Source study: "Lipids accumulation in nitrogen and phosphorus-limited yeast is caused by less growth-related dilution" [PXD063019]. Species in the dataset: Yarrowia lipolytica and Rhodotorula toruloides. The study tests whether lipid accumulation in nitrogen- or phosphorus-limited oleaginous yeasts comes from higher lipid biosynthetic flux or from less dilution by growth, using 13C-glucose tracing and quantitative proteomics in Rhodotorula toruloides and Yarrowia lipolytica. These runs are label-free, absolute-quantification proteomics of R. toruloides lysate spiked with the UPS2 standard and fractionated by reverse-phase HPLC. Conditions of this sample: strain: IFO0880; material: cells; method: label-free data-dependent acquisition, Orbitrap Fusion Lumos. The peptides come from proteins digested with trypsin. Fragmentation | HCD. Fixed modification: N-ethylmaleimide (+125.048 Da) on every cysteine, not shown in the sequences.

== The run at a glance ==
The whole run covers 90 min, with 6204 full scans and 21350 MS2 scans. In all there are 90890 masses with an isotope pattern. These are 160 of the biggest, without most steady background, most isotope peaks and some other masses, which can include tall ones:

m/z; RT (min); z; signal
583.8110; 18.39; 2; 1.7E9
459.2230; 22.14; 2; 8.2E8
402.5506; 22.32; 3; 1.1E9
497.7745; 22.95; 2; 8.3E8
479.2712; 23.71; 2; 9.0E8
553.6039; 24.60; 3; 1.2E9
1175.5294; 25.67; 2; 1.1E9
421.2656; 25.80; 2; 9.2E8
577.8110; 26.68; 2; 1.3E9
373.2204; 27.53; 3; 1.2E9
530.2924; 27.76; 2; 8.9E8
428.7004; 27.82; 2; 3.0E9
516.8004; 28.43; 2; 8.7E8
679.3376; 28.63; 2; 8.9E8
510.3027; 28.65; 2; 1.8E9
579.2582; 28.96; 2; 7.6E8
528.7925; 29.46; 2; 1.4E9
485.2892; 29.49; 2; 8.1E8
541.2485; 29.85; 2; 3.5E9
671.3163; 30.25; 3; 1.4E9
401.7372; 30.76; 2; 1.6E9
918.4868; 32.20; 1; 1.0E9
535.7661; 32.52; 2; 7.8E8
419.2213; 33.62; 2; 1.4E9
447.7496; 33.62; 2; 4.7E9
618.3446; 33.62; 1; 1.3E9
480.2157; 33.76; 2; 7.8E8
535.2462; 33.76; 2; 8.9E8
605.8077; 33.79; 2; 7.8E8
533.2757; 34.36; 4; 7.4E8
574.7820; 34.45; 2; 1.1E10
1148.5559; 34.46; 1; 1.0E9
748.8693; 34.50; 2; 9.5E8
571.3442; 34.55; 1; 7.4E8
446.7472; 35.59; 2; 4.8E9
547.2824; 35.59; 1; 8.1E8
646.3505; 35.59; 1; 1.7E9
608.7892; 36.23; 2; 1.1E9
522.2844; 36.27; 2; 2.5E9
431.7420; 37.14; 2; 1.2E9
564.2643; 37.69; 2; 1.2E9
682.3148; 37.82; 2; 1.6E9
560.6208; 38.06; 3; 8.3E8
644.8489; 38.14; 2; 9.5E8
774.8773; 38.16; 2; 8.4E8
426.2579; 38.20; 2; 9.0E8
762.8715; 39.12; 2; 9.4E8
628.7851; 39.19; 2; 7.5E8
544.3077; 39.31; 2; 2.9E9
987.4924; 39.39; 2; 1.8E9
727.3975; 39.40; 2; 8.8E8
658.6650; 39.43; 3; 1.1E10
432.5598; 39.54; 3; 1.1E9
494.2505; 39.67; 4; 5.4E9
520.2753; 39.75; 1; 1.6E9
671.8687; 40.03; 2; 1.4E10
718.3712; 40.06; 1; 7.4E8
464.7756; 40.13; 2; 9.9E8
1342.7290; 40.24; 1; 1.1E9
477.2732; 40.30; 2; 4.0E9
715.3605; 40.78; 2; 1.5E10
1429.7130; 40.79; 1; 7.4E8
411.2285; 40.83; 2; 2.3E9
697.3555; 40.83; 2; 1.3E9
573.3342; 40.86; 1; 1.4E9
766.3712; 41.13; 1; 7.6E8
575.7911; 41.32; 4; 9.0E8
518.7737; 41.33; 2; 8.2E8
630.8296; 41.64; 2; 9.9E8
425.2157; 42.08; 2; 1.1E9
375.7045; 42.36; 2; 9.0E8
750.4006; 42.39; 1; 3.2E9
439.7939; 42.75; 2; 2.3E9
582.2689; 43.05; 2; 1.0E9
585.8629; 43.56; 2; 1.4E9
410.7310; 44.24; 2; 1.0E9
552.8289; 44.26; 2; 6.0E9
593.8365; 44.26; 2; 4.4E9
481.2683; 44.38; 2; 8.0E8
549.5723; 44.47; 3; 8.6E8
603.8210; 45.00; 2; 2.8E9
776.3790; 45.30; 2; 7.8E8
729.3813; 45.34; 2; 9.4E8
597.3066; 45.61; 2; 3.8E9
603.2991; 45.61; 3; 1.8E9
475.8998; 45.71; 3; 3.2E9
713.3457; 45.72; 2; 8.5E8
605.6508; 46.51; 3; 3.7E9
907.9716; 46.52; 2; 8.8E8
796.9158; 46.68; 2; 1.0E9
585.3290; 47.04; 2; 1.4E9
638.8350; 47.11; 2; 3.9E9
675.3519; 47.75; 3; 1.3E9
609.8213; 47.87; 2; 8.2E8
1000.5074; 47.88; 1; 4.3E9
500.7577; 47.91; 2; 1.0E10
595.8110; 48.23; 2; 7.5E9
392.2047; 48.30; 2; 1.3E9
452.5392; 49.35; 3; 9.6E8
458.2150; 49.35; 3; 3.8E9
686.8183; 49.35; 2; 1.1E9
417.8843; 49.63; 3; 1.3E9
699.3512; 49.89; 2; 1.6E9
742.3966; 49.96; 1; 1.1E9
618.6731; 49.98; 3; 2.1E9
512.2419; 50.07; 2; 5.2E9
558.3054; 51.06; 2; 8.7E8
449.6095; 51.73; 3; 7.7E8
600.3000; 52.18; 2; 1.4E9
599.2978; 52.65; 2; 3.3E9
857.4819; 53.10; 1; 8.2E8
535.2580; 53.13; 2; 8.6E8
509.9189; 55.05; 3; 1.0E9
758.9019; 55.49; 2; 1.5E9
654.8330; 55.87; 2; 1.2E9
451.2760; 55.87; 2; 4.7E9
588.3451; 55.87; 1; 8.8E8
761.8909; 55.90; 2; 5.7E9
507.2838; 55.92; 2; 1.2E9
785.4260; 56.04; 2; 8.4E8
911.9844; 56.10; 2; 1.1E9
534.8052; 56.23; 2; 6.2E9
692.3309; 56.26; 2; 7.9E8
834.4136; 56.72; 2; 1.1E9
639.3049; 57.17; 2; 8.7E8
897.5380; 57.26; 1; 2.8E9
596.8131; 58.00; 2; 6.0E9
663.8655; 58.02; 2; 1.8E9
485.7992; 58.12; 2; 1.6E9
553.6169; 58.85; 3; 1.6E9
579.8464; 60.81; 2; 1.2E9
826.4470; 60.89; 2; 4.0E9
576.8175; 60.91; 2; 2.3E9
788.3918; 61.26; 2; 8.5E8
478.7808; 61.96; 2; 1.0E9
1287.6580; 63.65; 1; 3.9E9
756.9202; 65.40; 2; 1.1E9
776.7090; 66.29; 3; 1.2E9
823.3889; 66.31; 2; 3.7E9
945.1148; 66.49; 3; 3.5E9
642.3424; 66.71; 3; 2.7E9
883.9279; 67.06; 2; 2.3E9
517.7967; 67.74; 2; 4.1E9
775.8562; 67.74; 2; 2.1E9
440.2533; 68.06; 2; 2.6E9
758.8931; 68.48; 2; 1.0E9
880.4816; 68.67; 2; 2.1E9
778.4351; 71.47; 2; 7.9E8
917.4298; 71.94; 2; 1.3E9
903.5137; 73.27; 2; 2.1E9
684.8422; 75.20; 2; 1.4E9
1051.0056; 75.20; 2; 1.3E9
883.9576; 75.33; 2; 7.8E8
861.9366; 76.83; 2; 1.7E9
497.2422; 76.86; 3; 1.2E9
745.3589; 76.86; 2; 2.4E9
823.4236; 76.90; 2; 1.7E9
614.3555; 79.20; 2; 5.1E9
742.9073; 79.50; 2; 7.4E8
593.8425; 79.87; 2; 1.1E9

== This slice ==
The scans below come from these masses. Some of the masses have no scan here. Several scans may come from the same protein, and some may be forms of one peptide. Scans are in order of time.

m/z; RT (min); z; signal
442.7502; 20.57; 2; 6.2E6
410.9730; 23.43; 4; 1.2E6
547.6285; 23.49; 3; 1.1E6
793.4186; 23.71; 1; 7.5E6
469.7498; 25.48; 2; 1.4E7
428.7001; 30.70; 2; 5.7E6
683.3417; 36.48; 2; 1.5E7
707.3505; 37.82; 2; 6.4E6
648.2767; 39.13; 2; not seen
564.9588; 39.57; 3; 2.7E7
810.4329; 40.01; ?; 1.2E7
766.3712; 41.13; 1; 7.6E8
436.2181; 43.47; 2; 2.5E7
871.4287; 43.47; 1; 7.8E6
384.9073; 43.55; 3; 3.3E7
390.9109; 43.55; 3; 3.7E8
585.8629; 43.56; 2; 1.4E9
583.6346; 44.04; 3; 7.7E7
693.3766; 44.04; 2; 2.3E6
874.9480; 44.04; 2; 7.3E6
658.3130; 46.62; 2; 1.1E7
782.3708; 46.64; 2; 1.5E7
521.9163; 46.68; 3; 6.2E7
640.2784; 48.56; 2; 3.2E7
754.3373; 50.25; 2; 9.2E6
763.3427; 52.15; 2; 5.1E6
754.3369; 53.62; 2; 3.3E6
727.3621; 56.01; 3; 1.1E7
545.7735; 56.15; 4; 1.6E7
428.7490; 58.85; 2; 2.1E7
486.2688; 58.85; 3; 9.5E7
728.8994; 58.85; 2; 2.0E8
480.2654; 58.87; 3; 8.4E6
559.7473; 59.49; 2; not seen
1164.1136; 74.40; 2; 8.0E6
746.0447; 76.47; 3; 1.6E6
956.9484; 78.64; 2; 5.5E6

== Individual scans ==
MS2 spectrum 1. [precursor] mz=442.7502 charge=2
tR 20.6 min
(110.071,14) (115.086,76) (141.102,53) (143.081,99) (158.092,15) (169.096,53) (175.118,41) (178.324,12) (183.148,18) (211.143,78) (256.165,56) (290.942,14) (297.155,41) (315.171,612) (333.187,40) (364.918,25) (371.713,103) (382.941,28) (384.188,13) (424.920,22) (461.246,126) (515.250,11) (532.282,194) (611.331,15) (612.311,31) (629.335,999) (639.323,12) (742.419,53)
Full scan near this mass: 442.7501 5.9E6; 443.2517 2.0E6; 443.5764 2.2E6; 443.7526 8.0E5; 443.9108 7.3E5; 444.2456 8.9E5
Interpreted peaks: y1 175.118, y3 333.187, y4 461.246, y5 532.282, y6 629.335, y6++ 315.171, y7 742.419, y7++ 371.713, b2 143.081, b3 256.165, y1-NH3 158.092, y5-NH3 515.250, y6-NH3 612.311, a2 115.086, internal-PA-CO 141.102, internal-PA 169.096, internal-LP-CO 183.148, internal-LP 211.143, internal-PAQ 297.155, internal-PAQS 384.188
Interpretation: AALPAQSAR
Estimated confidence: very strong
Competing matches: none found
Source protein: FGENESH: predicted gene_8.469 protein (FGENESH: predicted gene_8.469, A0A0K3CIG6)

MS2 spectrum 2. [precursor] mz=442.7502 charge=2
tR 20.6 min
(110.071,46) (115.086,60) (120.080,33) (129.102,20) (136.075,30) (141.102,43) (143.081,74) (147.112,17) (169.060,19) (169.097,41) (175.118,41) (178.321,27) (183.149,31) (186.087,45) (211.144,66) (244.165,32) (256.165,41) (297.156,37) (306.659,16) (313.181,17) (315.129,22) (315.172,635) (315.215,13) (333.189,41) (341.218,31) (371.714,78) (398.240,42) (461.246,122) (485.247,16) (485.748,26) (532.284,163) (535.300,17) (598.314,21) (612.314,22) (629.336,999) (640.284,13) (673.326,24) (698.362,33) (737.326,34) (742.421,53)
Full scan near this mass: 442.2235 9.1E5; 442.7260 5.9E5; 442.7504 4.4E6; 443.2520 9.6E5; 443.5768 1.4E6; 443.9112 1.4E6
Same precursor as scan 1 and at about the same time. Shared peaks include scan 1's y1, y3, y4, y5, y6, y6++, y7 and y7++.
Interpreted peaks: y1 175.118, y3 333.189, y4 461.246, y5 532.284, y6 629.336, y6++ 315.172, y7 742.421, y7++ 371.714, b2 143.081, b3 256.165, y6-NH3 612.314, y6-NH3++ 306.659, a2 115.086, internal-PA-CO 141.102, internal-PA 169.097, internal-LP-CO 183.149, internal-LP 211.144, internal-PAQ 297.156
Interpretation: AALPAQSAR
Estimated confidence: very strong
Competing matches: none found
Source protein: FGENESH: predicted gene_8.469 protein (FGENESH: predicted gene_8.469, A0A0K3CIG6)

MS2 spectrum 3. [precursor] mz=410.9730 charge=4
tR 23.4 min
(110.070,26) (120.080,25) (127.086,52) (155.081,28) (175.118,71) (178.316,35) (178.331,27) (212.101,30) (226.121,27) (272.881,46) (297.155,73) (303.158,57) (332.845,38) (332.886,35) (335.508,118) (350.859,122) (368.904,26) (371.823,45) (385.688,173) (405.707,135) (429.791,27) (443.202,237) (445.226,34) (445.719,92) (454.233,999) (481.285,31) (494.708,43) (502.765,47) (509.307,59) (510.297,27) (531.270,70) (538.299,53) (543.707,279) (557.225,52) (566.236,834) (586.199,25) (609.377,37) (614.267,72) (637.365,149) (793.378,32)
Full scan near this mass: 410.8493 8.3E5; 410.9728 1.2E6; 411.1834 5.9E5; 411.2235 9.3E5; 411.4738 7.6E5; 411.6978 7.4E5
Interpreted peaks: y1 175.118, y9++ 405.707, y10++ 454.233, y10+++ 303.158, y11+++ 335.508, y12++ 531.270, b6 509.307, b8 637.365, y9-NH3 793.378, y10-NH3++ 445.719, internal-GP-CO 127.086, internal-GP 155.081, internal-PGG 212.101, internal-PAGA 297.155, Imm-H 110.070
Interpretation: VPAGALAGPPGGGGGGHRR
Estimated confidence: strong
Competing matches: none found
Source protein: FGENESH: predicted gene_7.204 protein (FGENESH: predicted gene_7.204, A0A0K3CG96)

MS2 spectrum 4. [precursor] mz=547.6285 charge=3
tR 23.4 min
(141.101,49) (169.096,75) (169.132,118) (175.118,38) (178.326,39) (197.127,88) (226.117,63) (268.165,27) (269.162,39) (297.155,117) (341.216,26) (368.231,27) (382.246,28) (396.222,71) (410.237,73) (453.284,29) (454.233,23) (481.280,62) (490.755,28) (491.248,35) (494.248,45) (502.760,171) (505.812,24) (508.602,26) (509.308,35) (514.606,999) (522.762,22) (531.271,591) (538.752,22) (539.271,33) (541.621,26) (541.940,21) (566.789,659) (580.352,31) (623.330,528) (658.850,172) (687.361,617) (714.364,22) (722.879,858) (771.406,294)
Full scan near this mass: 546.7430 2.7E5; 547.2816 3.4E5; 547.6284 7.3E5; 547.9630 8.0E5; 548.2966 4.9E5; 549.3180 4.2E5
Same neutral mass as scan 3, at another charge and at about the same time. The peaks in common include scan 3's b6, y1, y10++ and y12++.
Interpreted peaks: y1 175.118, y10++ 454.233, y11++ 502.760, y12++ 531.271, y13++ 566.789, y14++ 623.330, y15++ 658.850, y16++ 687.361, y17++ 722.879, y18++ 771.406, y18+++ 514.606, b2 197.127, b3 268.165, b5 396.222, b6 509.308, y11-NH3++ 494.248, y12-NH3++ 522.762, y17-NH3++ 714.364, a2 169.132, a5 368.231, p-H2O+++ 541.621, internal-PA-CO 141.101, internal-PA 169.096, internal-PAG 226.117, internal-PAGA 297.155, internal-PAGAL 410.237, internal-PAGALA 481.280
Interpretation: VPAGALAGPPGGGGGGHRR
Estimated confidence: very strong
Competing matches: none found
Source protein: FGENESH: predicted gene_7.204 protein (FGENESH: predicted gene_7.204, A0A0K3CG96)

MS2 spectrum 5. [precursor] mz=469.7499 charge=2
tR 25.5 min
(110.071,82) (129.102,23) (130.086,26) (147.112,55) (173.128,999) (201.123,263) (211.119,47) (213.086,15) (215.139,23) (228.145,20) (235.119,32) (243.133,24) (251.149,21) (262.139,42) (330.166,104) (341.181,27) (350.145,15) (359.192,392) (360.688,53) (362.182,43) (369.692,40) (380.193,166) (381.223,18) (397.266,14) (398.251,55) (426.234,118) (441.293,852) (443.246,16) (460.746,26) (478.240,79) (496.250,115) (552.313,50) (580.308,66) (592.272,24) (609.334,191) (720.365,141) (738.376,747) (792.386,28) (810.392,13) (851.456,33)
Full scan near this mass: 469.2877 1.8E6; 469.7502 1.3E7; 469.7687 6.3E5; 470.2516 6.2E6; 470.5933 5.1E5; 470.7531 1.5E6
Interpreted peaks: y1 147.112, y2 262.139, y3 359.192, y4 496.250, y5 609.334, y6 738.376, y6++ 369.692, y7 851.456, y7++ 426.234, b2 201.123, b3 330.166, b4 443.246, b5 580.308, b7 792.386, y1-H2O 129.102, y1-NH3 130.086, y3-H2O 341.181, y4-H2O 478.240, y6-H2O 720.365, y6-H2O++ 360.688, a2 173.128, a5 552.313, p-H2O++ 460.746, internal-PD 213.086, internal-LE-CO 215.139, internal-HP 235.119, internal-LE 243.133, internal-LH 251.149, internal-HPD 350.145, internal-ELH-H2O 362.182, internal-ELH 380.193, Imm-H 110.071
Interpretation: SLELHPDK
Estimated confidence: very strong
Competing matches: none found
Source protein: BY PROTMAP: gi|472581364|gb|EMS19103.1| DnaJ family protein [Rhodosporidium toruloides NP11] gi|647395449|emb|CDR36869.1| RHTO0S02e07910g1_1 [Rhodosporidium toruloides] (FGENESH: predicted gene_8.242, A0A0K3CMW5)

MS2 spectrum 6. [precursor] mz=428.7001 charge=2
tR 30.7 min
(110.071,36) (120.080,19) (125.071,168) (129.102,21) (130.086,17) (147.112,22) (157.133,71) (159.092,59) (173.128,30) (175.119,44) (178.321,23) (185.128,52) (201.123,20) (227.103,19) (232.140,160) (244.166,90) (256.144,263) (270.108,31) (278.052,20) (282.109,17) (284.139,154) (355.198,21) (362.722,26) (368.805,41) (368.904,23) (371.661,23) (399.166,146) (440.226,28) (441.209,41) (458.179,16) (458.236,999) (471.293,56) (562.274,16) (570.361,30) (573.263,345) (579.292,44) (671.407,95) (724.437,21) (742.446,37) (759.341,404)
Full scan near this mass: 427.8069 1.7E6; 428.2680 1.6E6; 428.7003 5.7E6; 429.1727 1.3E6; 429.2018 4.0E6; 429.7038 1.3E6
Interpreted peaks: y1 175.119, y2 232.140, y4 458.236, y5 573.263, y6 759.341, b2 284.139, b3 399.166, y4-H2O 440.226, y4-NH3 441.209, y6-NH3++ 371.661, a2 256.144, internal-PE 227.103, Imm-W 159.092
Interpretation: PWDPEGR
Estimated confidence: very strong
Competing matches: none found
Source protein: 40S ribosomal protein S3 (Rt10032_c19g6211, A0A511KRP3)

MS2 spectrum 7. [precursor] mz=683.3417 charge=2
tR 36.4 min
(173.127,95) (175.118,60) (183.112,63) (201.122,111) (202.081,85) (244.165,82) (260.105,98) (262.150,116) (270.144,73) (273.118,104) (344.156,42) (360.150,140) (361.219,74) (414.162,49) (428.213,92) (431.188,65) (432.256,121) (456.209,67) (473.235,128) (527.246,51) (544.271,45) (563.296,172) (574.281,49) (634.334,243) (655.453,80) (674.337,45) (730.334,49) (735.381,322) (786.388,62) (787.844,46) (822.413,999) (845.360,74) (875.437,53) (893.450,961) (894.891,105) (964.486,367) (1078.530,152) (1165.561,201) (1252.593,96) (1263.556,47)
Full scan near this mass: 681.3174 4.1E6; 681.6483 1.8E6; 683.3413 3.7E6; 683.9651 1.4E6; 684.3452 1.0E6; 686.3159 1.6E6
Interpreted peaks: y1 175.118, y2 262.150, y3 361.219, y4 432.256, y5 563.296, y6 634.334, y7 735.381, y8 822.413, y9 893.450, y10 964.486, y11 1078.530, y12 1165.561, y13 1252.593, b2 201.122, b5 473.235, b6 544.271, y9-H2O 875.437, y12-H2O++ 574.281, b2-H2O 183.112, b3-H2O 270.144, b5-NH3 456.209, b6-NH3 527.246, a2 173.127, p-H2O++ 674.337, internal-SN 202.081, internal-SNA 273.118, internal-SNAA 344.156, internal-SSNA 360.150
Interpretation: LSSNAASTAMAVSR
Estimated confidence: very strong
Competing matches: none found
Source protein: Putative 20S cyclosome subunit BimA/Nuc2/Cdc27 (FGENESH: predicted gene_7.38, A0A0K3CGU5)

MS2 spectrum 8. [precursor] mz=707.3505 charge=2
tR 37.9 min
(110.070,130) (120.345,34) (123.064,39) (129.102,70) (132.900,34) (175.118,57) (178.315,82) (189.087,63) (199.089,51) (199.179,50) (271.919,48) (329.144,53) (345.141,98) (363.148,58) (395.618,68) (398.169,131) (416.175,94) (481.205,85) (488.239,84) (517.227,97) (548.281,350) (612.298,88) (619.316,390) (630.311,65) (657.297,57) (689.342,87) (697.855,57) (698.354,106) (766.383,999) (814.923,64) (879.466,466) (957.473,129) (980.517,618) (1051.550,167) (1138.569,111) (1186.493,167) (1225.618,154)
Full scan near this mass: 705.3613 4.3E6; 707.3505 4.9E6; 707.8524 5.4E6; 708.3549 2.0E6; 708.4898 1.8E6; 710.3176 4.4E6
Interpreted peaks: y1 175.118, y5 548.281, y6 619.316, y7 766.383, y8 879.466, y9 980.517, y10 1051.550, y12 1225.618, b2 189.087, b4 363.148, b4-H2O 345.141, b5-H2O 416.175, b6-H2O 517.227, b7-H2O 630.311, p-H2O++ 698.354
Interpretation: TSSSATIFAGSTQR
Estimated confidence: very strong
Competing matches: none found
Source protein: FGENESH: predicted gene_7.204 protein (FGENESH: predicted gene_7.204, A0A0K3CG96)

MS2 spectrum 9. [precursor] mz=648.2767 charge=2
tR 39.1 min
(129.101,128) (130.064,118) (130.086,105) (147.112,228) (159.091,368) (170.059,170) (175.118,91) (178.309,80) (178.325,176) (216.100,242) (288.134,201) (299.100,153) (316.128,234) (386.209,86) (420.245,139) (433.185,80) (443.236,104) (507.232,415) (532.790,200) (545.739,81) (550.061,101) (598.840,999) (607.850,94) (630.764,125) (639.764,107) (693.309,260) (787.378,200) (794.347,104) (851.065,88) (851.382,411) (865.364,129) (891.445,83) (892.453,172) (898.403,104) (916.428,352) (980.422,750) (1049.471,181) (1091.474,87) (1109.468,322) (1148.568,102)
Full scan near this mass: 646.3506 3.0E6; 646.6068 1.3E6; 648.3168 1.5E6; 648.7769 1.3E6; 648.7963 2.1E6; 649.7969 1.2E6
Interpreted peaks: y1 175.118, y4 507.232, y5 693.309, y7 851.382, y8 980.422, y9 1109.468, b2 316.128, y3-NH3 433.185, y4-CH4SO 443.236, y7-CH4SO 787.378, y8-CH4SO 916.428, a2 288.134, p-NH3++ 639.764, Imm-W 159.091
Interpretation: WEEGTWGM(ox)QR
Estimated confidence: very strong
Competing matches: none found
Source protein: Actin cross-linking (FGENESH: predicted gene_14.115, A0A0K3CM22)

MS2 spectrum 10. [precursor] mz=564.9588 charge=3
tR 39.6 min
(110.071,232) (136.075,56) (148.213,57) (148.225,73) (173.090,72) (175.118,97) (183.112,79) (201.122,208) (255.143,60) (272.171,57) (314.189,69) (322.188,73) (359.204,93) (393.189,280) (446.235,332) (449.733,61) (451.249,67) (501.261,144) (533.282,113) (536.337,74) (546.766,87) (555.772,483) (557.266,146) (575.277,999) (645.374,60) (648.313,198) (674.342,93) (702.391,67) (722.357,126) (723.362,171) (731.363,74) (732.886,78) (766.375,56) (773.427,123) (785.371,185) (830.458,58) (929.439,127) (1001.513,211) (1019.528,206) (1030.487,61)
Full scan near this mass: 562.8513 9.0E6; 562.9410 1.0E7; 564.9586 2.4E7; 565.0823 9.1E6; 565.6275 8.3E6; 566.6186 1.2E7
Interpreted peaks: y1 175.118, y2 272.171, y3 359.204, y4 446.235, y5 575.277, y6 674.342, y7 731.363, y11 1030.487, y15++ 732.886, b11 1019.528, y2-NH3 255.143, y5-H2O 557.266, b6-H2O 645.374, b7-H2O 702.391, b8-H2O 773.427, b9-H2O 830.458, b11-H2O 1001.513, b11-H2O++ 501.261, a2 201.122, internal-LAH 322.188, Imm-H 110.071
Interpretation: EVLAHLGAGNGVESSPR
Estimated confidence: very strong
Competing matches: none found
Source protein: BY PROTMAP: gi|472583738|gb|EMS21362.1| cyclin L1 [Rhodosporidium toruloides NP11] gi|647403765|emb|CDR49831.1| RHTO0S39e00166g1_1 [Rhodosporidium toruloides] (FGENESH: predicted gene_4.133, A0A0K3CH34)

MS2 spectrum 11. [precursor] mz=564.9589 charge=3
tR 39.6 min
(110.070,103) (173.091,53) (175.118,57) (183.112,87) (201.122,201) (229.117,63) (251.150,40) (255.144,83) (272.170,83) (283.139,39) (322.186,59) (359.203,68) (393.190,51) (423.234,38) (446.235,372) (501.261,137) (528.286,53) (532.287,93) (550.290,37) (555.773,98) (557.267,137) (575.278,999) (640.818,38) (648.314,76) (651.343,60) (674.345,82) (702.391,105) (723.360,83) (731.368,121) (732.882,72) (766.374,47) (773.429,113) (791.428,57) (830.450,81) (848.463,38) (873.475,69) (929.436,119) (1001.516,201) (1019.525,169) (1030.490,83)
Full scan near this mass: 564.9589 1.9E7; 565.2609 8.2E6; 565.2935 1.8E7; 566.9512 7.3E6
Same precursor as scan 10 and at about the same time. Shared peaks include that scan's y2, y3, y4, y5, y6, y7, y11 and y15++.
Interpreted peaks: y1 175.118, y2 272.170, y3 359.203, y4 446.235, y5 575.278, y6 674.345, y7 731.368, y11 1030.490, y13++ 640.818, y15++ 732.882, b2 229.117, b5 550.290, b8 791.428, b9 848.463, b11 1019.525, y2-NH3 255.144, y5-H2O 557.267, b5-H2O 532.287, b7-H2O 702.391, b8-H2O 773.429, b9-H2O 830.450, b11-H2O 1001.516, b11-H2O++ 501.261, a2 201.122, internal-HL 251.150, internal-LAH 322.186, Imm-H 110.070
Interpretation: EVLAHLGAGNGVESSPR
Estimated confidence: very strong
Competing matches: none found
Source protein: BY PROTMAP: gi|472583738|gb|EMS21362.1| cyclin L1 [Rhodosporidium toruloides NP11] gi|647403765|emb|CDR49831.1| RHTO0S39e00166g1_1 [Rhodosporidium toruloides] (FGENESH: predicted gene_4.133, A0A0K3CH34)

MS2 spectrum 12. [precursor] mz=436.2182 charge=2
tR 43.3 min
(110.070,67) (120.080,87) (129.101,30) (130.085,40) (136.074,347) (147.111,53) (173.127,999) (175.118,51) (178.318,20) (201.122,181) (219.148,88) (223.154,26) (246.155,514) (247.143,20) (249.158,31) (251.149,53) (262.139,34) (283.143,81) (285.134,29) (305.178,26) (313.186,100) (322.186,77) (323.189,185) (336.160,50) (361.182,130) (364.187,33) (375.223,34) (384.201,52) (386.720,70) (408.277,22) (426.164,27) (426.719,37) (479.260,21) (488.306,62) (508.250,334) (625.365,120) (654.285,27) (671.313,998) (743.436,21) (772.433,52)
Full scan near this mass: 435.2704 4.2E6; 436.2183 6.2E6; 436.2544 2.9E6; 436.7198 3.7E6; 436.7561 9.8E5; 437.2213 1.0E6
Interpreted peaks: y1 175.118, y2 246.155, y3 361.182, y4 508.250, y5 671.313, y5++ 336.160, b2 201.122, b3 364.187, y5-NH3 654.285, a2 173.127, internal-YFD 426.164, Imm-F 120.080, Imm-Y 136.074
Interpretation: SLYFDAR
Estimated confidence: very strong
Competing matches: none found
Source protein: Short-chain dehydrogenase/reductase SDR family protein (FGENESH: predicted gene_1.637, A0A0K3CCB9)

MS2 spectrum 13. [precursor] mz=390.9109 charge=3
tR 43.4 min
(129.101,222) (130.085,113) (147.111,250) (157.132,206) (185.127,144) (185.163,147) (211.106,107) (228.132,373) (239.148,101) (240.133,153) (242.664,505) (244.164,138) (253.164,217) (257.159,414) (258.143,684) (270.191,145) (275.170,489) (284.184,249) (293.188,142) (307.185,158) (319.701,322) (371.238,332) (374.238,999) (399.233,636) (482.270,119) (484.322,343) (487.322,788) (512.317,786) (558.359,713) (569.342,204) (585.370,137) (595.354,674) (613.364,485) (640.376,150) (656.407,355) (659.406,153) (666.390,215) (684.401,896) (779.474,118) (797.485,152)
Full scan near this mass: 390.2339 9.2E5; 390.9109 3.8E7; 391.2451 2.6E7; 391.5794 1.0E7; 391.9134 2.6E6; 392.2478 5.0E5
Interpreted peaks: y1 147.111, y2 275.170, y3 374.238, y4 487.322, y4++ 244.164, y5 558.359, y6 659.406, b2 270.191, b3 399.233, b4 512.317, b5 613.364, b5++ 307.185, b6 684.401, b7 797.485, y1-H2O 129.101, y1-NH3 130.085, y2-H2O 257.159, y2-NH3 258.143, b2-NH3 253.164, b5-H2O 595.354, b6-H2O 666.390, b7-H2O 779.474, a3 371.238, a4 484.322, a5 585.370, a6 656.407, internal-AL-CO 157.132, internal-AL 185.127, internal-VQ 228.132
Interpretation: IRELTALVQK
Estimated confidence: very strong
Competing matches: none found
Source protein: 40S ribosomal protein S3 (Rt10032_c19g6211, A0A511KRP3)

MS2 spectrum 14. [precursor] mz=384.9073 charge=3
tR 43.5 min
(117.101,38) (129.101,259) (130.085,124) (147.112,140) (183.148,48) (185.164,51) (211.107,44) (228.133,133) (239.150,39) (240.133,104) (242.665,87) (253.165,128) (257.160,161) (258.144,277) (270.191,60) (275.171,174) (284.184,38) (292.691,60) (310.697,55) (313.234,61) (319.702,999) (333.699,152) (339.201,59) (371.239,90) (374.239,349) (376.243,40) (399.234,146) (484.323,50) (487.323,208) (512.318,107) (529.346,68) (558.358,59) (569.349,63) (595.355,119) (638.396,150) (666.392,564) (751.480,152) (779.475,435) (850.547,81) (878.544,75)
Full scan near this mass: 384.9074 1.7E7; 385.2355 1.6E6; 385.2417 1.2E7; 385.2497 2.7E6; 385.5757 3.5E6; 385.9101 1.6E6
Against scan 13, this peptide measures about 18.01 Da lighter. Recurring here: scan 13's b2, b3, b4, y1, y2, y3, y4 and y5. Moved by the same mass: scan 13's b5 to 595.355, b6 to 666.392, b7 to 779.475.
Interpreted peaks: y1 147.112, y2 275.171, y3 374.239, y4 487.323, y5 558.358, b2 270.191, b3 399.234, b4 512.318, b5 595.355, b6 666.392, b6++ 333.699, b7 779.475, b8 878.544, y1-H2O 129.101, y1-NH3 130.085, y2-H2O 257.160, y2-NH3 258.144, b2-NH3 253.165, a3 371.239, a4 484.323, a6 638.396, a7 751.480, a8 850.547, internal-VQ 228.133
Interpretation: IRELT(-h2o)ALVQK
Estimated confidence: strong
Competing matches: none found
Source protein: 40S ribosomal protein S3 (Rt10032_c19g6211, A0A511KRP3)

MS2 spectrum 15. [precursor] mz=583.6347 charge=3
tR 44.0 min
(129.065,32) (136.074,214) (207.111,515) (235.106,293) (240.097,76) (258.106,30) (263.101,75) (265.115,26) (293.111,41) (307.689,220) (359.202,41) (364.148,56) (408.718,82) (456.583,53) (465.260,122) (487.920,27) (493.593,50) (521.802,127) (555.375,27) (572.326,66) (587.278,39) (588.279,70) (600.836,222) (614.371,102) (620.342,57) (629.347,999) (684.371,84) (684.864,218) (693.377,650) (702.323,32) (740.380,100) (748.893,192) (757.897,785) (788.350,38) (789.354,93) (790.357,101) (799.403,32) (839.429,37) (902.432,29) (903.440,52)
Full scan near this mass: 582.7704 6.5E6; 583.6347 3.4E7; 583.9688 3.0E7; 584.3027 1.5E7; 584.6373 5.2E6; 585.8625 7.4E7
Interpreted peaks: y3 359.202, y5 614.371, y5++ 307.689, y7++ 408.718, y8++ 465.260, y9++ 521.802, y10++ 572.326, y11++ 600.836, y12++ 629.347, y13++ 693.377, y14++ 757.897, y15++ 839.429, b2 235.106, b3 364.148, y7-NH3 799.403, y12-H2O++ 620.342, y13-H2O++ 684.371, y13-NH3++ 684.864, y14-H2O++ 748.893, a2 207.111, internal-EQ-H2O 240.097, internal-EQ 258.106, internal-YE 293.111, Imm-Y 136.074
Interpretation: AYEQGGTLISDVRPSR
Estimated confidence: very strong
Competing matches: none found
Source protein: Pre-mRNA-processing factor 17 (RHTO0S_01e03180g, A0A061ADK9)

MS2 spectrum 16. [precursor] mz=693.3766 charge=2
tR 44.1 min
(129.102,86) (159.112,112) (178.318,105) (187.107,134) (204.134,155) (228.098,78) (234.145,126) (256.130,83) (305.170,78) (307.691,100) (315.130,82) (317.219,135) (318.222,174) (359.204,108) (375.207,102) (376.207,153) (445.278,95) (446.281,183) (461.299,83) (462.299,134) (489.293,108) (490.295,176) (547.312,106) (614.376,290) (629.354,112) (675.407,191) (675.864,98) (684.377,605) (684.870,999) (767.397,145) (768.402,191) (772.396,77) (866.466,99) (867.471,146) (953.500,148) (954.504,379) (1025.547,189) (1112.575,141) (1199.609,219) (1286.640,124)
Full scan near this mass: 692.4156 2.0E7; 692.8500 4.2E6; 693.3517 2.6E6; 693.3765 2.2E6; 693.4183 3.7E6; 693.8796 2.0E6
Interpreted peaks: no ion series assigned
Interpretation: unassigned

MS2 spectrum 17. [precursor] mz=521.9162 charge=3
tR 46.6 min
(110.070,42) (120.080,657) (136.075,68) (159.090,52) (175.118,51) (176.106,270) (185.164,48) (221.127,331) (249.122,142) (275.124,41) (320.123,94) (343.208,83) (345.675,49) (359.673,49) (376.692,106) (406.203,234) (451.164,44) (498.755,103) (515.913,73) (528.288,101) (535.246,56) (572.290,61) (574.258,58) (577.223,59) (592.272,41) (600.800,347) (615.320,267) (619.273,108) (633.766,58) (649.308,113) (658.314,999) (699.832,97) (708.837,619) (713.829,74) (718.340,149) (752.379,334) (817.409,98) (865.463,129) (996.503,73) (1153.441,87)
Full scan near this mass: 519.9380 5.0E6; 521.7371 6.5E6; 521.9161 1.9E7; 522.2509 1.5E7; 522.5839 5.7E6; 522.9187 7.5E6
Interpreted peaks: y1 175.118, y3 343.208, y5 528.288, y6 615.320, y7 752.379, y7++ 376.692, y8 865.463, y9 996.503, y9++ 498.755, y10++ 572.290, y11++ 600.800, y12++ 658.314, y13++ 708.837, b2 249.122, y12-H2O++ 649.308, y13-H2O++ 699.832, a2 221.127, p-H2O+++ 515.913, internal-DGF 320.123, internal-DGFM 451.164, Imm-H 110.070, Imm-F 120.080
Interpretation: FTDGFMLHSGQPAR
Estimated confidence: very strong
Competing matches: none found
Source protein: 40S ribosomal protein S3 (Rt10032_c19g6211, A0A511KRP3)

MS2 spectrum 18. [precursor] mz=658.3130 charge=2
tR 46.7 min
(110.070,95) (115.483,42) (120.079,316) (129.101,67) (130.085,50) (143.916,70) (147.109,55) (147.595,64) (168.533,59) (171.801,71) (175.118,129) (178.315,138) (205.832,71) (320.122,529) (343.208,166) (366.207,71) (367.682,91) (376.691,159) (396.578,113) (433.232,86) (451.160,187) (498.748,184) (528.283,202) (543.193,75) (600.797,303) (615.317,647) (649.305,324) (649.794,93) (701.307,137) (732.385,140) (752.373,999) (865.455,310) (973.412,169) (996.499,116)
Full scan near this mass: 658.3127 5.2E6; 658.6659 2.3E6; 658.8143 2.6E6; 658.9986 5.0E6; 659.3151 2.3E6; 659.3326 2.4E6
Compared with scan 17, this peptide measures about 248.12 Da lighter. Shared peaks include that scan's y5, y6, y7, y7++, y8, y9, y9++ and y11++.
Interpreted peaks: y1 175.118, y3 343.208, y5 528.283, y6 615.317, y7 752.373, y7++ 376.691, y8 865.455, y8++ 433.232, y9 996.499, y9++ 498.748, y11++ 600.797, b3 320.122, b4 451.160, b6 701.307, b9 973.412, y7-H2O++ 367.682, p-H2O++ 649.305, p-NH3++ 649.794, Imm-H 110.070, Imm-F 120.079
Interpretation: DGFMLHSGQPAR
Estimated confidence: very strong
Competing matches: none found
Source protein: 40S ribosomal protein S3 (Rt10032_c19g6211, A0A511KRP3)

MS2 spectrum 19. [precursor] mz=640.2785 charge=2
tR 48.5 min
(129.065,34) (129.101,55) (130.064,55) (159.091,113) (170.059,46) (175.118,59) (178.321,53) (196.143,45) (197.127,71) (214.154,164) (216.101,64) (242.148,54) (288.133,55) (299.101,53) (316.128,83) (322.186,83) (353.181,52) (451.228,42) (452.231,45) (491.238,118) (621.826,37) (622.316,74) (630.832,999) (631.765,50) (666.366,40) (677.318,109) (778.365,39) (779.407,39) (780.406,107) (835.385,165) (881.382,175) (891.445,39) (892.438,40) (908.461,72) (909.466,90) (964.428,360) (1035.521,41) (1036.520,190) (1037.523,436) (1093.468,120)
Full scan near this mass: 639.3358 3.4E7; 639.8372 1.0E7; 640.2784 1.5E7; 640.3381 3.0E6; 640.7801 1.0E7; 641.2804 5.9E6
Against scan 9, this peptide measures about 16.00 Da lighter. Recurring here: scan 9's b2 and y1. Shifted by that mass: that scan's y4 to 491.238, y5 to 677.318, y7 to 835.385, y8 to 964.428, y9 to 1093.468.
Interpreted peaks: y1 175.118, y4 491.238, y5 677.318, y6 778.365, y7 835.385, y8 964.428, y9 1093.468, b2 316.128, a2 288.133, p-NH3++ 631.765, Imm-W 159.091
Interpretation: WEEGTWGMQR
Estimated confidence: very strong
Competing matches: none found
Source protein: Actin cross-linking (FGENESH: predicted gene_14.115, A0A0K3CM22)

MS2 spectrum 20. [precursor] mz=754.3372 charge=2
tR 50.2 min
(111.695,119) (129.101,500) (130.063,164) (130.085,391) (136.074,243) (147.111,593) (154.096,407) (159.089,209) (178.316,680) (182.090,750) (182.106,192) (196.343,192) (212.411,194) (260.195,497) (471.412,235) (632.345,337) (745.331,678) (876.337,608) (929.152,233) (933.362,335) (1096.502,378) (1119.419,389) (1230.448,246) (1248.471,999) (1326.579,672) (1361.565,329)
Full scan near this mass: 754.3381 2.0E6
Interpreted peaks: y1 147.111, y2 260.195, y5 632.345, y9 1096.502, b8 876.337, b9 933.362, b10 1119.419, b11 1248.471, b12 1361.565, y1-H2O 129.101, y1-NH3 130.085, b2-H2O 182.090, b11-H2O 1230.448, p-H2O++ 745.331, Imm-Y 136.074, Imm-W 159.089
Interpretation: QAT(-h2o)EGYEDGWELK
Estimated confidence: weak
Competing matches: QATE(-h2o)GYEDGWELK, very weak
Source protein: NADH-ubiquinone oxidoreductase 9.5 kDa subunit (AAT19DRAFT_16582, A0A2T0A3R6), if the peptide is right

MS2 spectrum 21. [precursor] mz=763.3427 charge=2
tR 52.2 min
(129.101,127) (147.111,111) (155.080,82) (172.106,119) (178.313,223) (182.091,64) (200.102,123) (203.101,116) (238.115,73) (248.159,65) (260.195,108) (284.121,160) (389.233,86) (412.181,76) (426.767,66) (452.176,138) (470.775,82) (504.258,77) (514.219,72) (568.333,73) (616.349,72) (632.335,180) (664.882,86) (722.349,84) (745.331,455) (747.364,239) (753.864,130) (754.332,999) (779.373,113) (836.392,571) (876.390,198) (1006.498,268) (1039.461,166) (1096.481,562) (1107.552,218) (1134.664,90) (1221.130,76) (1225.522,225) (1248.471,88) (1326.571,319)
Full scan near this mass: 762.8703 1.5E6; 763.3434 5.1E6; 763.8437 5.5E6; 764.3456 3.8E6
Interpreted peaks: y1 147.111, y2 260.195, y3 389.233, y5 632.335, y6 747.364, y7 876.390, y8 1039.461, y9 1096.481, y10 1225.522, y11 1326.571, b2 200.102, y1-H2O 129.101, b2-H2O 182.091, b3-NH3 284.121, b4-H2O 412.181, b11-H2O 1248.471, a2 172.106, p-H2O++ 754.332
Interpretation: QATEGYEDGWELK
Estimated confidence: very strong
Competing matches: none found
Source protein: NADH-ubiquinone oxidoreductase 9.5 kDa subunit (AAT19DRAFT_16582, A0A2T0A3R6)

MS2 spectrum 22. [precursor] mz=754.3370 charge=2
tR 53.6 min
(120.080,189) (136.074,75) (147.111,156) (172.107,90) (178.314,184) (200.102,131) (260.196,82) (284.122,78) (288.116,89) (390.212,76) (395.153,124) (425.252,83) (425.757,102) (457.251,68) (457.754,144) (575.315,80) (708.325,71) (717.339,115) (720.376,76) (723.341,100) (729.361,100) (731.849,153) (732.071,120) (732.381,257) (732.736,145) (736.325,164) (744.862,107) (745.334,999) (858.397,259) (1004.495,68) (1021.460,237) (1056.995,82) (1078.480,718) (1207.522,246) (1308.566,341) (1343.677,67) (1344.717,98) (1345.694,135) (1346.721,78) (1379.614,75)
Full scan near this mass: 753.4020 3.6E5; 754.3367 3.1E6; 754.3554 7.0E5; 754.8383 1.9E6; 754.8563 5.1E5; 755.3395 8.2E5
Against scan 21, this peptide measures about 18.01 Da lighter. The peaks in common include scan 21's b2, y1 and y2. Shifted by that mass: scan 21's y6 to 729.361, y7 to 858.397, y8 to 1021.460, y9 to 1078.480, y10 to 1207.522.
Interpreted peaks: y1 147.111, y2 260.196, y4 575.315, y6 729.361, y7 858.397, y8 1021.460, y9 1078.480, y10 1207.522, y11 1308.566, y12 1379.614, b2 200.102, b3-NH3 284.122, a2 172.107, p-H2O++ 745.334, internal-TEG 288.116, Imm-Y 136.074
Interpretation: QATEGYED(-h2o)GWELK
Estimated confidence: moderate
Competing matches: QATEGYE(-h2o)DGWELK, very weak
Source protein: NADH-ubiquinone oxidoreductase 9.5 kDa subunit (AAT19DRAFT_16582, A0A2T0A3R6)

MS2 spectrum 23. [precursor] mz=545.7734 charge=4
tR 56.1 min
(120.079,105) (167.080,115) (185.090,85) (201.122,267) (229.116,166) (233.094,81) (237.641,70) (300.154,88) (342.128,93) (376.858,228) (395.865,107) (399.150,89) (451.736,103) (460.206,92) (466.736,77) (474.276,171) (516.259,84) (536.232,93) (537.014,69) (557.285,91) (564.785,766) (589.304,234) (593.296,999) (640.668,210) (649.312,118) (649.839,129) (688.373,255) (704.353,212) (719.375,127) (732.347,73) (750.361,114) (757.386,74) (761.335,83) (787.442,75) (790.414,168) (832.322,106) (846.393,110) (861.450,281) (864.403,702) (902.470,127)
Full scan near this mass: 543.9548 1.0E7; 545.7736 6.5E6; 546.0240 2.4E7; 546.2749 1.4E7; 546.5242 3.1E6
Interpreted peaks: y4 474.276, y4++ 237.641, y5 589.304, y6 688.373, y7 787.442, y8 902.470, y8++ 451.736, y9++ 516.259, y10++ 564.785, y10+++ 376.858, y11++ 593.296, y11+++ 395.865, y12++ 649.839, y14++ 757.386, y18+++ 640.668, b5-H2O 536.232, b6-H2O 649.312, b7-H2O 750.361, b8-H2O 864.403, a2 233.094, internal-PED 342.128, internal-GPED 399.150
Interpretation: EMGVHLTNIGPEDVVDGNRK
Estimated confidence: very strong
Competing matches: none found
Source protein: Actin cross-linking (FGENESH: predicted gene_14.115, A0A0K3CM22)

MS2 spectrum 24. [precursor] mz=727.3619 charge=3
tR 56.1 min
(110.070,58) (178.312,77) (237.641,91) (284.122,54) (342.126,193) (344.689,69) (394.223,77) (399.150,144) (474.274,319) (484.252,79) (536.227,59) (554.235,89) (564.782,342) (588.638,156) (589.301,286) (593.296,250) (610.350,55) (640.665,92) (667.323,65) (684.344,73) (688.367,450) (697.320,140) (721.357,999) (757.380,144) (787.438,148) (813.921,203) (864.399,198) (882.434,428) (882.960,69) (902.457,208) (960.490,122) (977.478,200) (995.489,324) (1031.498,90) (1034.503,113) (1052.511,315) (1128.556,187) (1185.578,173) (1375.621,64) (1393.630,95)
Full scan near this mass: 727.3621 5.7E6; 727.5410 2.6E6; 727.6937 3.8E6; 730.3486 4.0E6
Same neutral mass as scan 23, in a different charge state and at about the same time. Shared peaks include that scan's y5, y6, y7, y8, y10++, y11++, y14++ and y18+++.
Interpreted peaks: y4 474.274, y4++ 237.641, y5 589.301, y6 688.367, y6++ 344.689, y7 787.438, y7++ 394.223, y8 902.457, y9 1031.498, y10 1128.556, y10++ 564.782, y11 1185.578, y11++ 593.296, y14++ 757.380, y15++ 813.921, y18++ 960.490, y18+++ 640.665, y19+++ 684.344, b5 554.235, b6 667.323, b9 995.489, b10 1052.511, b13 1393.630, b13++ 697.320, b5-H2O 536.227, b8-H2O 864.399, b9-H2O 977.478, b10-H2O 1034.503, b13-H2O 1375.621, p-H2O+++ 721.357, internal-GPE 284.122, internal-PED 342.126, internal-GPED 399.150, Imm-H 110.070
Interpretation: EMGVHLTNIGPEDVVDGNRK
Estimated confidence: very strong
Competing matches: none found
Source protein: Actin cross-linking (FGENESH: predicted gene_14.115, A0A0K3CM22)

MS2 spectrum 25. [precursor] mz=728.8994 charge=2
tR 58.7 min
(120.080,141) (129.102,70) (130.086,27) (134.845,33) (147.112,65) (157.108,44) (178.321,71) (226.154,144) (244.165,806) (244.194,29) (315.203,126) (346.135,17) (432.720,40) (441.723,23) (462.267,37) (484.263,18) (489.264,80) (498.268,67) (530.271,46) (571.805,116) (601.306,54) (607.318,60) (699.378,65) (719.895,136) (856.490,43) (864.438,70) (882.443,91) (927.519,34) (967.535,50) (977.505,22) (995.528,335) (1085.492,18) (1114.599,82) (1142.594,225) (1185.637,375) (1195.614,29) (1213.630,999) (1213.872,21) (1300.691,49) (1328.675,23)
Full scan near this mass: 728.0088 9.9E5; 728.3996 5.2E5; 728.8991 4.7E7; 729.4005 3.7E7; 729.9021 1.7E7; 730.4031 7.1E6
Interpreted peaks: y1 147.112, y2 244.165, y3 315.203, y4 462.267, y8 856.490, y9 927.519, y12 1300.691, b4 530.271, b5 601.306, b8 882.443, b8++ 441.723, b9 995.528, b9++ 498.268, b10 1142.594, b10++ 571.805, b11 1213.630, b11++ 607.318, y1-H2O 129.102, y1-NH3 130.086, y2-H2O 226.154, y11-H2O 1185.637, b8-H2O 864.438, b8-H2O++ 432.720, b9-H2O 977.505, b9-H2O++ 489.264, b11-H2O 1195.614, a9 967.535, a10 1114.599, p-H2O++ 719.895, Imm-F 120.080
Interpretation: RPFEAPPSLFAPK
Estimated confidence: very strong
Competing matches: none found
Source protein: RHTO0S29e00496g1_1 (RHTO0S_29e00496g, A0A061BNS3)

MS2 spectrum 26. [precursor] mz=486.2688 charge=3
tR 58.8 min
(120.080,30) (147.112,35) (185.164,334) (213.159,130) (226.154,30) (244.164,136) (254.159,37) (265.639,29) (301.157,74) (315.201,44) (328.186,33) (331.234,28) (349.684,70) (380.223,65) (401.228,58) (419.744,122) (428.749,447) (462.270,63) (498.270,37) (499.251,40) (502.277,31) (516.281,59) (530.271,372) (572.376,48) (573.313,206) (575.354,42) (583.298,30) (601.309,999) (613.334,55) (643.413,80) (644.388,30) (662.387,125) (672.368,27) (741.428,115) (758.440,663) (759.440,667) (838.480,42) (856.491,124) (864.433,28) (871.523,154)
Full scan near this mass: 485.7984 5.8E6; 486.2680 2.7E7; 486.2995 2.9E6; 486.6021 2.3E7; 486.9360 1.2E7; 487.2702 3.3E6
Same neutral mass as scan 25, at another charge and at about the same time. Shared peaks include scan 25's b4, b5, b9++, y1, y2, y3, y4 and y8.
Interpreted peaks: y1 147.112, y2 244.164, y3 315.201, y4 462.270, y5 575.354, y6 662.387, y7 759.440, y7++ 380.223, y8 856.491, y8++ 428.749, b2 254.159, b3 401.228, b4 530.271, b4++ 265.639, b5 601.309, b5++ 301.157, b6++ 349.684, b9++ 498.270, y2-H2O 226.154, y7-H2O 741.428, y8-H2O 838.480, y8-H2O++ 419.744, b5-H2O 583.298, b8-H2O 864.433, a4 502.277, a5 573.313, internal-PSLFA 516.281, internal-PPSLFA 613.334, Imm-F 120.080
Interpretation: RPFEAPPSLFAPK
Estimated confidence: very strong
Competing matches: none found
Source protein: RHTO0S29e00496g1_1 (RHTO0S_29e00496g, A0A061BNS3)

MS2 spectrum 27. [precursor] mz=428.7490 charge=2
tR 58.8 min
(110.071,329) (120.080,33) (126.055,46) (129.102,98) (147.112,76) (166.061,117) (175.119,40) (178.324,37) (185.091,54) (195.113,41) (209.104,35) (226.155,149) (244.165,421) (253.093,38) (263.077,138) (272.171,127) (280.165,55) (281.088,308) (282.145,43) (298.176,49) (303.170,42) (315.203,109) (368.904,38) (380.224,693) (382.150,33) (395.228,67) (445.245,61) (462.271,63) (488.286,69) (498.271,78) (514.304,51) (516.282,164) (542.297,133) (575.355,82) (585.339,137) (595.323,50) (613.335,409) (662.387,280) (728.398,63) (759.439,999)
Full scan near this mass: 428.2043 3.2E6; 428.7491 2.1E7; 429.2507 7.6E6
Against scan 25, this peptide measures about 600.30 Da lighter. The two peak together, so the shorter may have broken off the longer in the ion source. Shared peaks include that scan's y1, y2, y3 and y4. Moved by the same mass: scan 25's b8 to 282.145 (b3 here), b9 to 395.228 (b4 here), b10 to 542.297 (b5 here), b11 to 613.335 (b6 here).
Interpreted peaks: y1 147.112, y2 244.165, y3 315.203, y4 462.271, y5 575.355, y6 662.387, y7 759.439, y7++ 380.224, b2 195.113, b3 282.145, b4 395.228, b5 542.297, b6 613.335, y1-H2O 129.102, y2-H2O 226.155, y3-NH3 298.176, y4-NH3 445.245, b6-H2O 595.323, a5 514.304, a6 585.339, internal-PS 185.091, internal-PSLFA 516.282, Imm-F 120.080
Interpretation: PPSLFAPK
Estimated confidence: very strong
Competing matches: none found
Source protein: RHTO0S29e00496g1_1 (RHTO0S_29e00496g, A0A061BNS3)

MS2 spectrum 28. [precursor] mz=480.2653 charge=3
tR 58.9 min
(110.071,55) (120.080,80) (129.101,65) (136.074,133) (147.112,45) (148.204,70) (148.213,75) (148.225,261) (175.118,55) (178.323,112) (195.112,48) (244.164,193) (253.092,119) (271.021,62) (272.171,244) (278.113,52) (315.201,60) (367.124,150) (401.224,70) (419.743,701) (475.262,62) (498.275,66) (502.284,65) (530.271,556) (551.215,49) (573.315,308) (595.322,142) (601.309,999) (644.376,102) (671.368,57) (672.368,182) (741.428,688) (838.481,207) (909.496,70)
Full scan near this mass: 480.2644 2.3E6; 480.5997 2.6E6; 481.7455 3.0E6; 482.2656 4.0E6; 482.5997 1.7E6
Relative to scan 25, this peptide measures about 18.01 Da lighter. Shared peaks include that scan's b4, b5, y1, y2 and y3. Moved by the same mass: scan 25's y8 to 838.481.
Interpreted peaks: y1 147.112, y2 244.164, y3 315.201, y6 644.376, y7 741.428, y8 838.481, y8++ 419.743, b3 401.224, b4 530.271, b5 601.309, y1-H2O 129.101, a5 573.315, internal-PP 195.112, internal-PPS(-h2o)LFA 595.322, Imm-F 120.080
Interpretation: RPFEAPPS(-h2o)LFAPK
Estimated confidence: strong
Competing matches: none found
Source protein: RHTO0S29e00496g1_1 (RHTO0S_29e00496g, A0A061BNS3)

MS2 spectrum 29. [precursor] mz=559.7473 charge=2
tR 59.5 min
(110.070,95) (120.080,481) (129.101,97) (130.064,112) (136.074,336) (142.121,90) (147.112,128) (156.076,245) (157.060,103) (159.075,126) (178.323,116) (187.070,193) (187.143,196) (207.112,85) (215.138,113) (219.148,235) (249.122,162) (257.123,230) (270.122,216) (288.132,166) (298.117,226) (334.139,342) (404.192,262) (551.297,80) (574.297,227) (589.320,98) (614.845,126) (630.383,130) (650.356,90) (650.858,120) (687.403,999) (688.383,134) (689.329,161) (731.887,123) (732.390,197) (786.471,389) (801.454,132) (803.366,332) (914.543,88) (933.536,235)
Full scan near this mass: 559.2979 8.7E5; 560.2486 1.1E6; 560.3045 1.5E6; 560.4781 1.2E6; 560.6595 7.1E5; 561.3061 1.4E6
Interpreted peaks: y1 156.076, y2 257.123, y3 404.192, y5 574.297, y6 689.329, y7 803.366, b2-H2O 298.117, a2 288.132, Imm-H 110.070, Imm-F 120.080
Interpretation: EWNDGLFTH
Estimated confidence: very strong
Competing matches: none found
Source protein: Dynein heavy chain, cytoplasmic (FGENESH: predicted gene_1.107, A0A0K3CAS4)

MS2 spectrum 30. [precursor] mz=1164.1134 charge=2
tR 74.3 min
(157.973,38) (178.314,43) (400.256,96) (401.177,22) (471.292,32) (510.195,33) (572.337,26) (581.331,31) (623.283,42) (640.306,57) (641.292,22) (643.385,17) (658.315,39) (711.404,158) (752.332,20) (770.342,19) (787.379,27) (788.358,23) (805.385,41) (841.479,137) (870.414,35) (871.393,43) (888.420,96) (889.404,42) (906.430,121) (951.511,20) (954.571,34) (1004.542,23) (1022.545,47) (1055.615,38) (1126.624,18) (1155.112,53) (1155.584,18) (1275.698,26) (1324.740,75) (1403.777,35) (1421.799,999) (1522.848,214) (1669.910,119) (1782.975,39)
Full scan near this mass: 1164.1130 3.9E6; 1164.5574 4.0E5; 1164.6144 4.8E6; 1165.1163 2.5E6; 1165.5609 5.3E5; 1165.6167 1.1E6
Interpreted peaks: y4 400.256, y5 471.292, y6 572.337, y9 841.479, y10 954.571, y11 1055.615, y14 1324.740, y15 1421.799, y15++ 711.404, y16 1522.848, y17 1669.910, b5 401.177, b8 658.315, b9 805.385, b10 906.430, y15-H2O 1403.777, b8-H2O 640.306, b8-NH3 641.292, b9-H2O 787.379, b9-NH3 788.358, b10-H2O 888.420, b10-NH3 889.404, p-H2O++ 1155.112, internal-PPTATL 581.331
Interpretation: SNGAAGSLFTPPTATLPTATAPGVK
Estimated confidence: very strong
Competing matches: none found
Source protein: Putative 20S cyclosome subunit BimA/Nuc2/Cdc27 (FGENESH: predicted gene_7.38, A0A0K3CGU5)

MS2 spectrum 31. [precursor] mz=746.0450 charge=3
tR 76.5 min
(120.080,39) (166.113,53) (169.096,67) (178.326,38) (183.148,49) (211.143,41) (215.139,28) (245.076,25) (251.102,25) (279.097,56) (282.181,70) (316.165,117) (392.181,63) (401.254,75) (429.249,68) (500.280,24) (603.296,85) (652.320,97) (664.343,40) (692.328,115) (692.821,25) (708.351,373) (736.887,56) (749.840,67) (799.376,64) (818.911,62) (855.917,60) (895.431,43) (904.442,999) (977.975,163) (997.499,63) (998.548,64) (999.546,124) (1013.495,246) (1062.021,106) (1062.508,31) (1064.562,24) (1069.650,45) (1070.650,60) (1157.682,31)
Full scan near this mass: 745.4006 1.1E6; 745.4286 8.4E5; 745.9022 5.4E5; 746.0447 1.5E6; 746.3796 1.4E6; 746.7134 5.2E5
Interpreted peaks: y2++ 166.113, y12++ 692.328, y13++ 749.840, y14++ 799.376, y15++ 855.917, y16++ 904.442, y17++ 977.975, y17+++ 652.320, y18++ 1013.495, y19++ 1062.021, y19+++ 708.351, b2 211.143, b3 282.181, b4 429.249, y16-H2O++ 895.431, a2 183.148, a4 401.254, internal-PA 169.096, internal-SY 251.102, internal-PAF 316.165, Imm-F 120.080
Interpretation: IPAFPLVDSYVPDTTSSDRR
Estimated confidence: strong
Competing matches: none found
Source protein: FGENESH: predicted gene_7.204 protein (FGENESH: predicted gene_7.204, A0A0K3CG96)

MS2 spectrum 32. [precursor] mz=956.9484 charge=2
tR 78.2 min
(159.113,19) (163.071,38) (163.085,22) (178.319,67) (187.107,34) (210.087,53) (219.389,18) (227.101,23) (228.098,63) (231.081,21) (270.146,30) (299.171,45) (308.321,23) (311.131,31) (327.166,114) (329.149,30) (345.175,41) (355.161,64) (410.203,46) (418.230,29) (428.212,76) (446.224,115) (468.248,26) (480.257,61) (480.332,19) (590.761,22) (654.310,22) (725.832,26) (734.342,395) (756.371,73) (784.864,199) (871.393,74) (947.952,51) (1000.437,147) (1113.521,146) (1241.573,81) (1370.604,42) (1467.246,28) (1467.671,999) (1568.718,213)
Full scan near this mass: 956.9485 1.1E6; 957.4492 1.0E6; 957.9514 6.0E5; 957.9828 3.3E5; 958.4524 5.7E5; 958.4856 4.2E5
Interpreted peaks: y4 480.257, y6 756.371, y7 871.393, y8 1000.437, y9 1113.521, y10 1241.573, y12 1467.671, y12++ 734.342, y13 1568.718, y13++ 784.864, b4 345.175, b5 446.224, y12-NH3++ 725.832, b3-H2O 228.098, b4-H2O 327.166, b5-H2O 428.212, b7-H2O 654.310, a5 418.230, p-H2O++ 947.952, internal-SV-CO 159.113, internal-SV 187.107, internal-PE 227.101, internal-PEQ 355.161, internal-PEQL 468.248
Interpretation: ASSVTPEQLEDFESAFR
Estimated confidence: very strong
Competing matches: none found
Source protein: Actin cross-linking (FGENESH: predicted gene_14.115, A0A0K3CM22)

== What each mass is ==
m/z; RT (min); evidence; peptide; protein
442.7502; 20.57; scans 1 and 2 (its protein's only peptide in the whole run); AALPAQSAR; FGENESH: predicted gene_8.469 protein (A0A0K3CIG6) (rests on one peptide)
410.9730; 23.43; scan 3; VPAGALAGPPGGGGGGHRR; FGENESH: predicted gene_7.204 protein (A0A0K3CG96)
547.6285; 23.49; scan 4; VPAGALAGPPGGGGGGHRR; FGENESH: predicted gene_7.204 protein (A0A0K3CG96)
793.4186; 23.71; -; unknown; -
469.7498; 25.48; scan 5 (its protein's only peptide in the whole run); SLELHPDK; BY PROTMAP: gi|472581364|gb|EMS19103.1| DnaJ family protein [Rhodosporidium toruloides NP11] gi|647395449|emb|CDR36869.1| RHTO0S02e07910g1_1 [Rhodosporidium toruloides] (A0A0K3CMW5) (rests on one peptide)
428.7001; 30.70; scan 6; PWDPEGR; 40S ribosomal protein S3 (A0A511KRP3)
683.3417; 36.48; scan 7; LSSNAASTAMAVSR; Putative 20S cyclosome subunit BimA/Nuc2/Cdc27 (A0A0K3CGU5)
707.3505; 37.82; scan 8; TSSSATIFAGSTQR; FGENESH: predicted gene_7.204 protein (A0A0K3CG96)
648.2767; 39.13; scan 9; WEEGTWGM(ox)QR; Actin cross-linking (A0A0K3CM22)
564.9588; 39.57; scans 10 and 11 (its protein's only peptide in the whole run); EVLAHLGAGNGVESSPR; BY PROTMAP: gi|472583738|gb|EMS21362.1| cyclin L1 [Rhodosporidium toruloides NP11] gi|647403765|emb|CDR49831.1| RHTO0S39e00166g1_1 [Rhodosporidium toruloides] (A0A0K3CH34) (rests on one peptide)
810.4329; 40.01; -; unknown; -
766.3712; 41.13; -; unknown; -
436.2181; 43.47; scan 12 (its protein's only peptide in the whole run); SLYFDAR; Short-chain dehydrogenase/reductase SDR family protein (A0A0K3CCB9) (rests on one peptide)
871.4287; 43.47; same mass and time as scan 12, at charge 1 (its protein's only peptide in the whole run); SLYFDAR; Short-chain dehydrogenase/reductase SDR family protein (A0A0K3CCB9) (rests on one peptide)
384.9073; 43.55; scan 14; IRELT(-h2o)ALVQK; 40S ribosomal protein S3 (A0A511KRP3)
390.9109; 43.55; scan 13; IRELTALVQK; 40S ribosomal protein S3 (A0A511KRP3)
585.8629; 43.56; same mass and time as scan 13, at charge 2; IRELTALVQK; 40S ribosomal protein S3 (A0A511KRP3)
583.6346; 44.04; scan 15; AYEQGGTLISDVRPSR; Pre-mRNA-processing factor 17 (A0A061ADK9)
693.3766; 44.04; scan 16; unknown; -
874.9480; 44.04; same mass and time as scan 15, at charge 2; AYEQGGTLISDVRPSR; Pre-mRNA-processing factor 17 (A0A061ADK9)
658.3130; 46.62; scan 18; DGFMLHSGQPAR; 40S ribosomal protein S3 (A0A511KRP3)
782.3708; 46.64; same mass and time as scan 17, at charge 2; FTDGFMLHSGQPAR; 40S ribosomal protein S3 (A0A511KRP3)
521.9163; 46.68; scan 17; FTDGFMLHSGQPAR; 40S ribosomal protein S3 (A0A511KRP3)
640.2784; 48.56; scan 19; WEEGTWGMQR; Actin cross-linking (A0A0K3CM22)
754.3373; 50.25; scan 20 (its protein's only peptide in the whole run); QAT(-h2o)EGYEDGWELK (only a guess); NADH-ubiquinone oxidoreductase 9.5 kDa subunit (A0A2T0A3R6), if the peptide is right (rests on one peptide)
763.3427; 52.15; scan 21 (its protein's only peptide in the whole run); QATEGYEDGWELK; NADH-ubiquinone oxidoreductase 9.5 kDa subunit (A0A2T0A3R6) (rests on one peptide)
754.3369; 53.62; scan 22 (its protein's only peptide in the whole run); QATEGYED(-h2o)GWELK (site uncertain); NADH-ubiquinone oxidoreductase 9.5 kDa subunit (A0A2T0A3R6) (rests on one peptide)
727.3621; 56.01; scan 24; EMGVHLTNIGPEDVVDGNRK; Actin cross-linking (A0A0K3CM22)
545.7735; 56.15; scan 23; EMGVHLTNIGPEDVVDGNRK; Actin cross-linking (A0A0K3CM22)
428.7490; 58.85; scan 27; PPSLFAPK; RHTO0S29e00496g1_1 (A0A061BNS3)
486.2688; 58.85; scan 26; RPFEAPPSLFAPK; RHTO0S29e00496g1_1 (A0A061BNS3)
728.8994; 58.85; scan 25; RPFEAPPSLFAPK; RHTO0S29e00496g1_1 (A0A061BNS3)
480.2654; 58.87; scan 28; RPFEAPPS(-h2o)LFAPK; RHTO0S29e00496g1_1 (A0A061BNS3)
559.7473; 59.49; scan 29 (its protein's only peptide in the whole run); EWNDGLFTH; Dynein heavy chain, cytoplasmic (A0A0K3CAS4) (rests on one peptide)
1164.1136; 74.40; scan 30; SNGAAGSLFTPPTATLPTATAPGVK; Putative 20S cyclosome subunit BimA/Nuc2/Cdc27 (A0A0K3CGU5)
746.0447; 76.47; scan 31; IPAFPLVDSYVPDTTSSDRR; FGENESH: predicted gene_7.204 protein (A0A0K3CG96)
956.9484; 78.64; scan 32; ASSVTPEQLEDFESAFR; Actin cross-linking (A0A0K3CM22)

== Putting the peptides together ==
- Scans 3, 4, 8 and 31: 3 peptides of FGENESH: predicted gene_7.204 protein (FGENESH: predicted gene_7.204, A0A0K3CG96). These scans cover residues 192-211, 480-498 and 1183-1196 of its 1474 residues.
- Scans 6, 13, 14, 17 and 18: 4 peptides of 40S ribosomal protein S3 (Rt10032_c19g6211, A0A511KRP3). These scans cover residues 68-77, 154-167 and 193-199 of its 264 residues.
- Scans 7 and 30: 2 peptides of Putative 20S cyclosome subunit BimA/Nuc2/Cdc27 (FGENESH: predicted gene_7.38, A0A0K3CGU5). These scans cover residues 410-434 and 492-505 of its 921 residues.
- Scans 9, 19, 23, 24 and 32: 3 peptides of Actin cross-linking (FGENESH: predicted gene_14.115, A0A0K3CM22). These scans cover residues 101-110, 214-233 and 620-636 of its 768 residues.
- Scans 25, 26, 27 and 28: 2 peptides of RHTO0S29e00496g1_1 (RHTO0S_29e00496g, A0A061BNS3). These scans cover residues 151-163 of its 186 residues.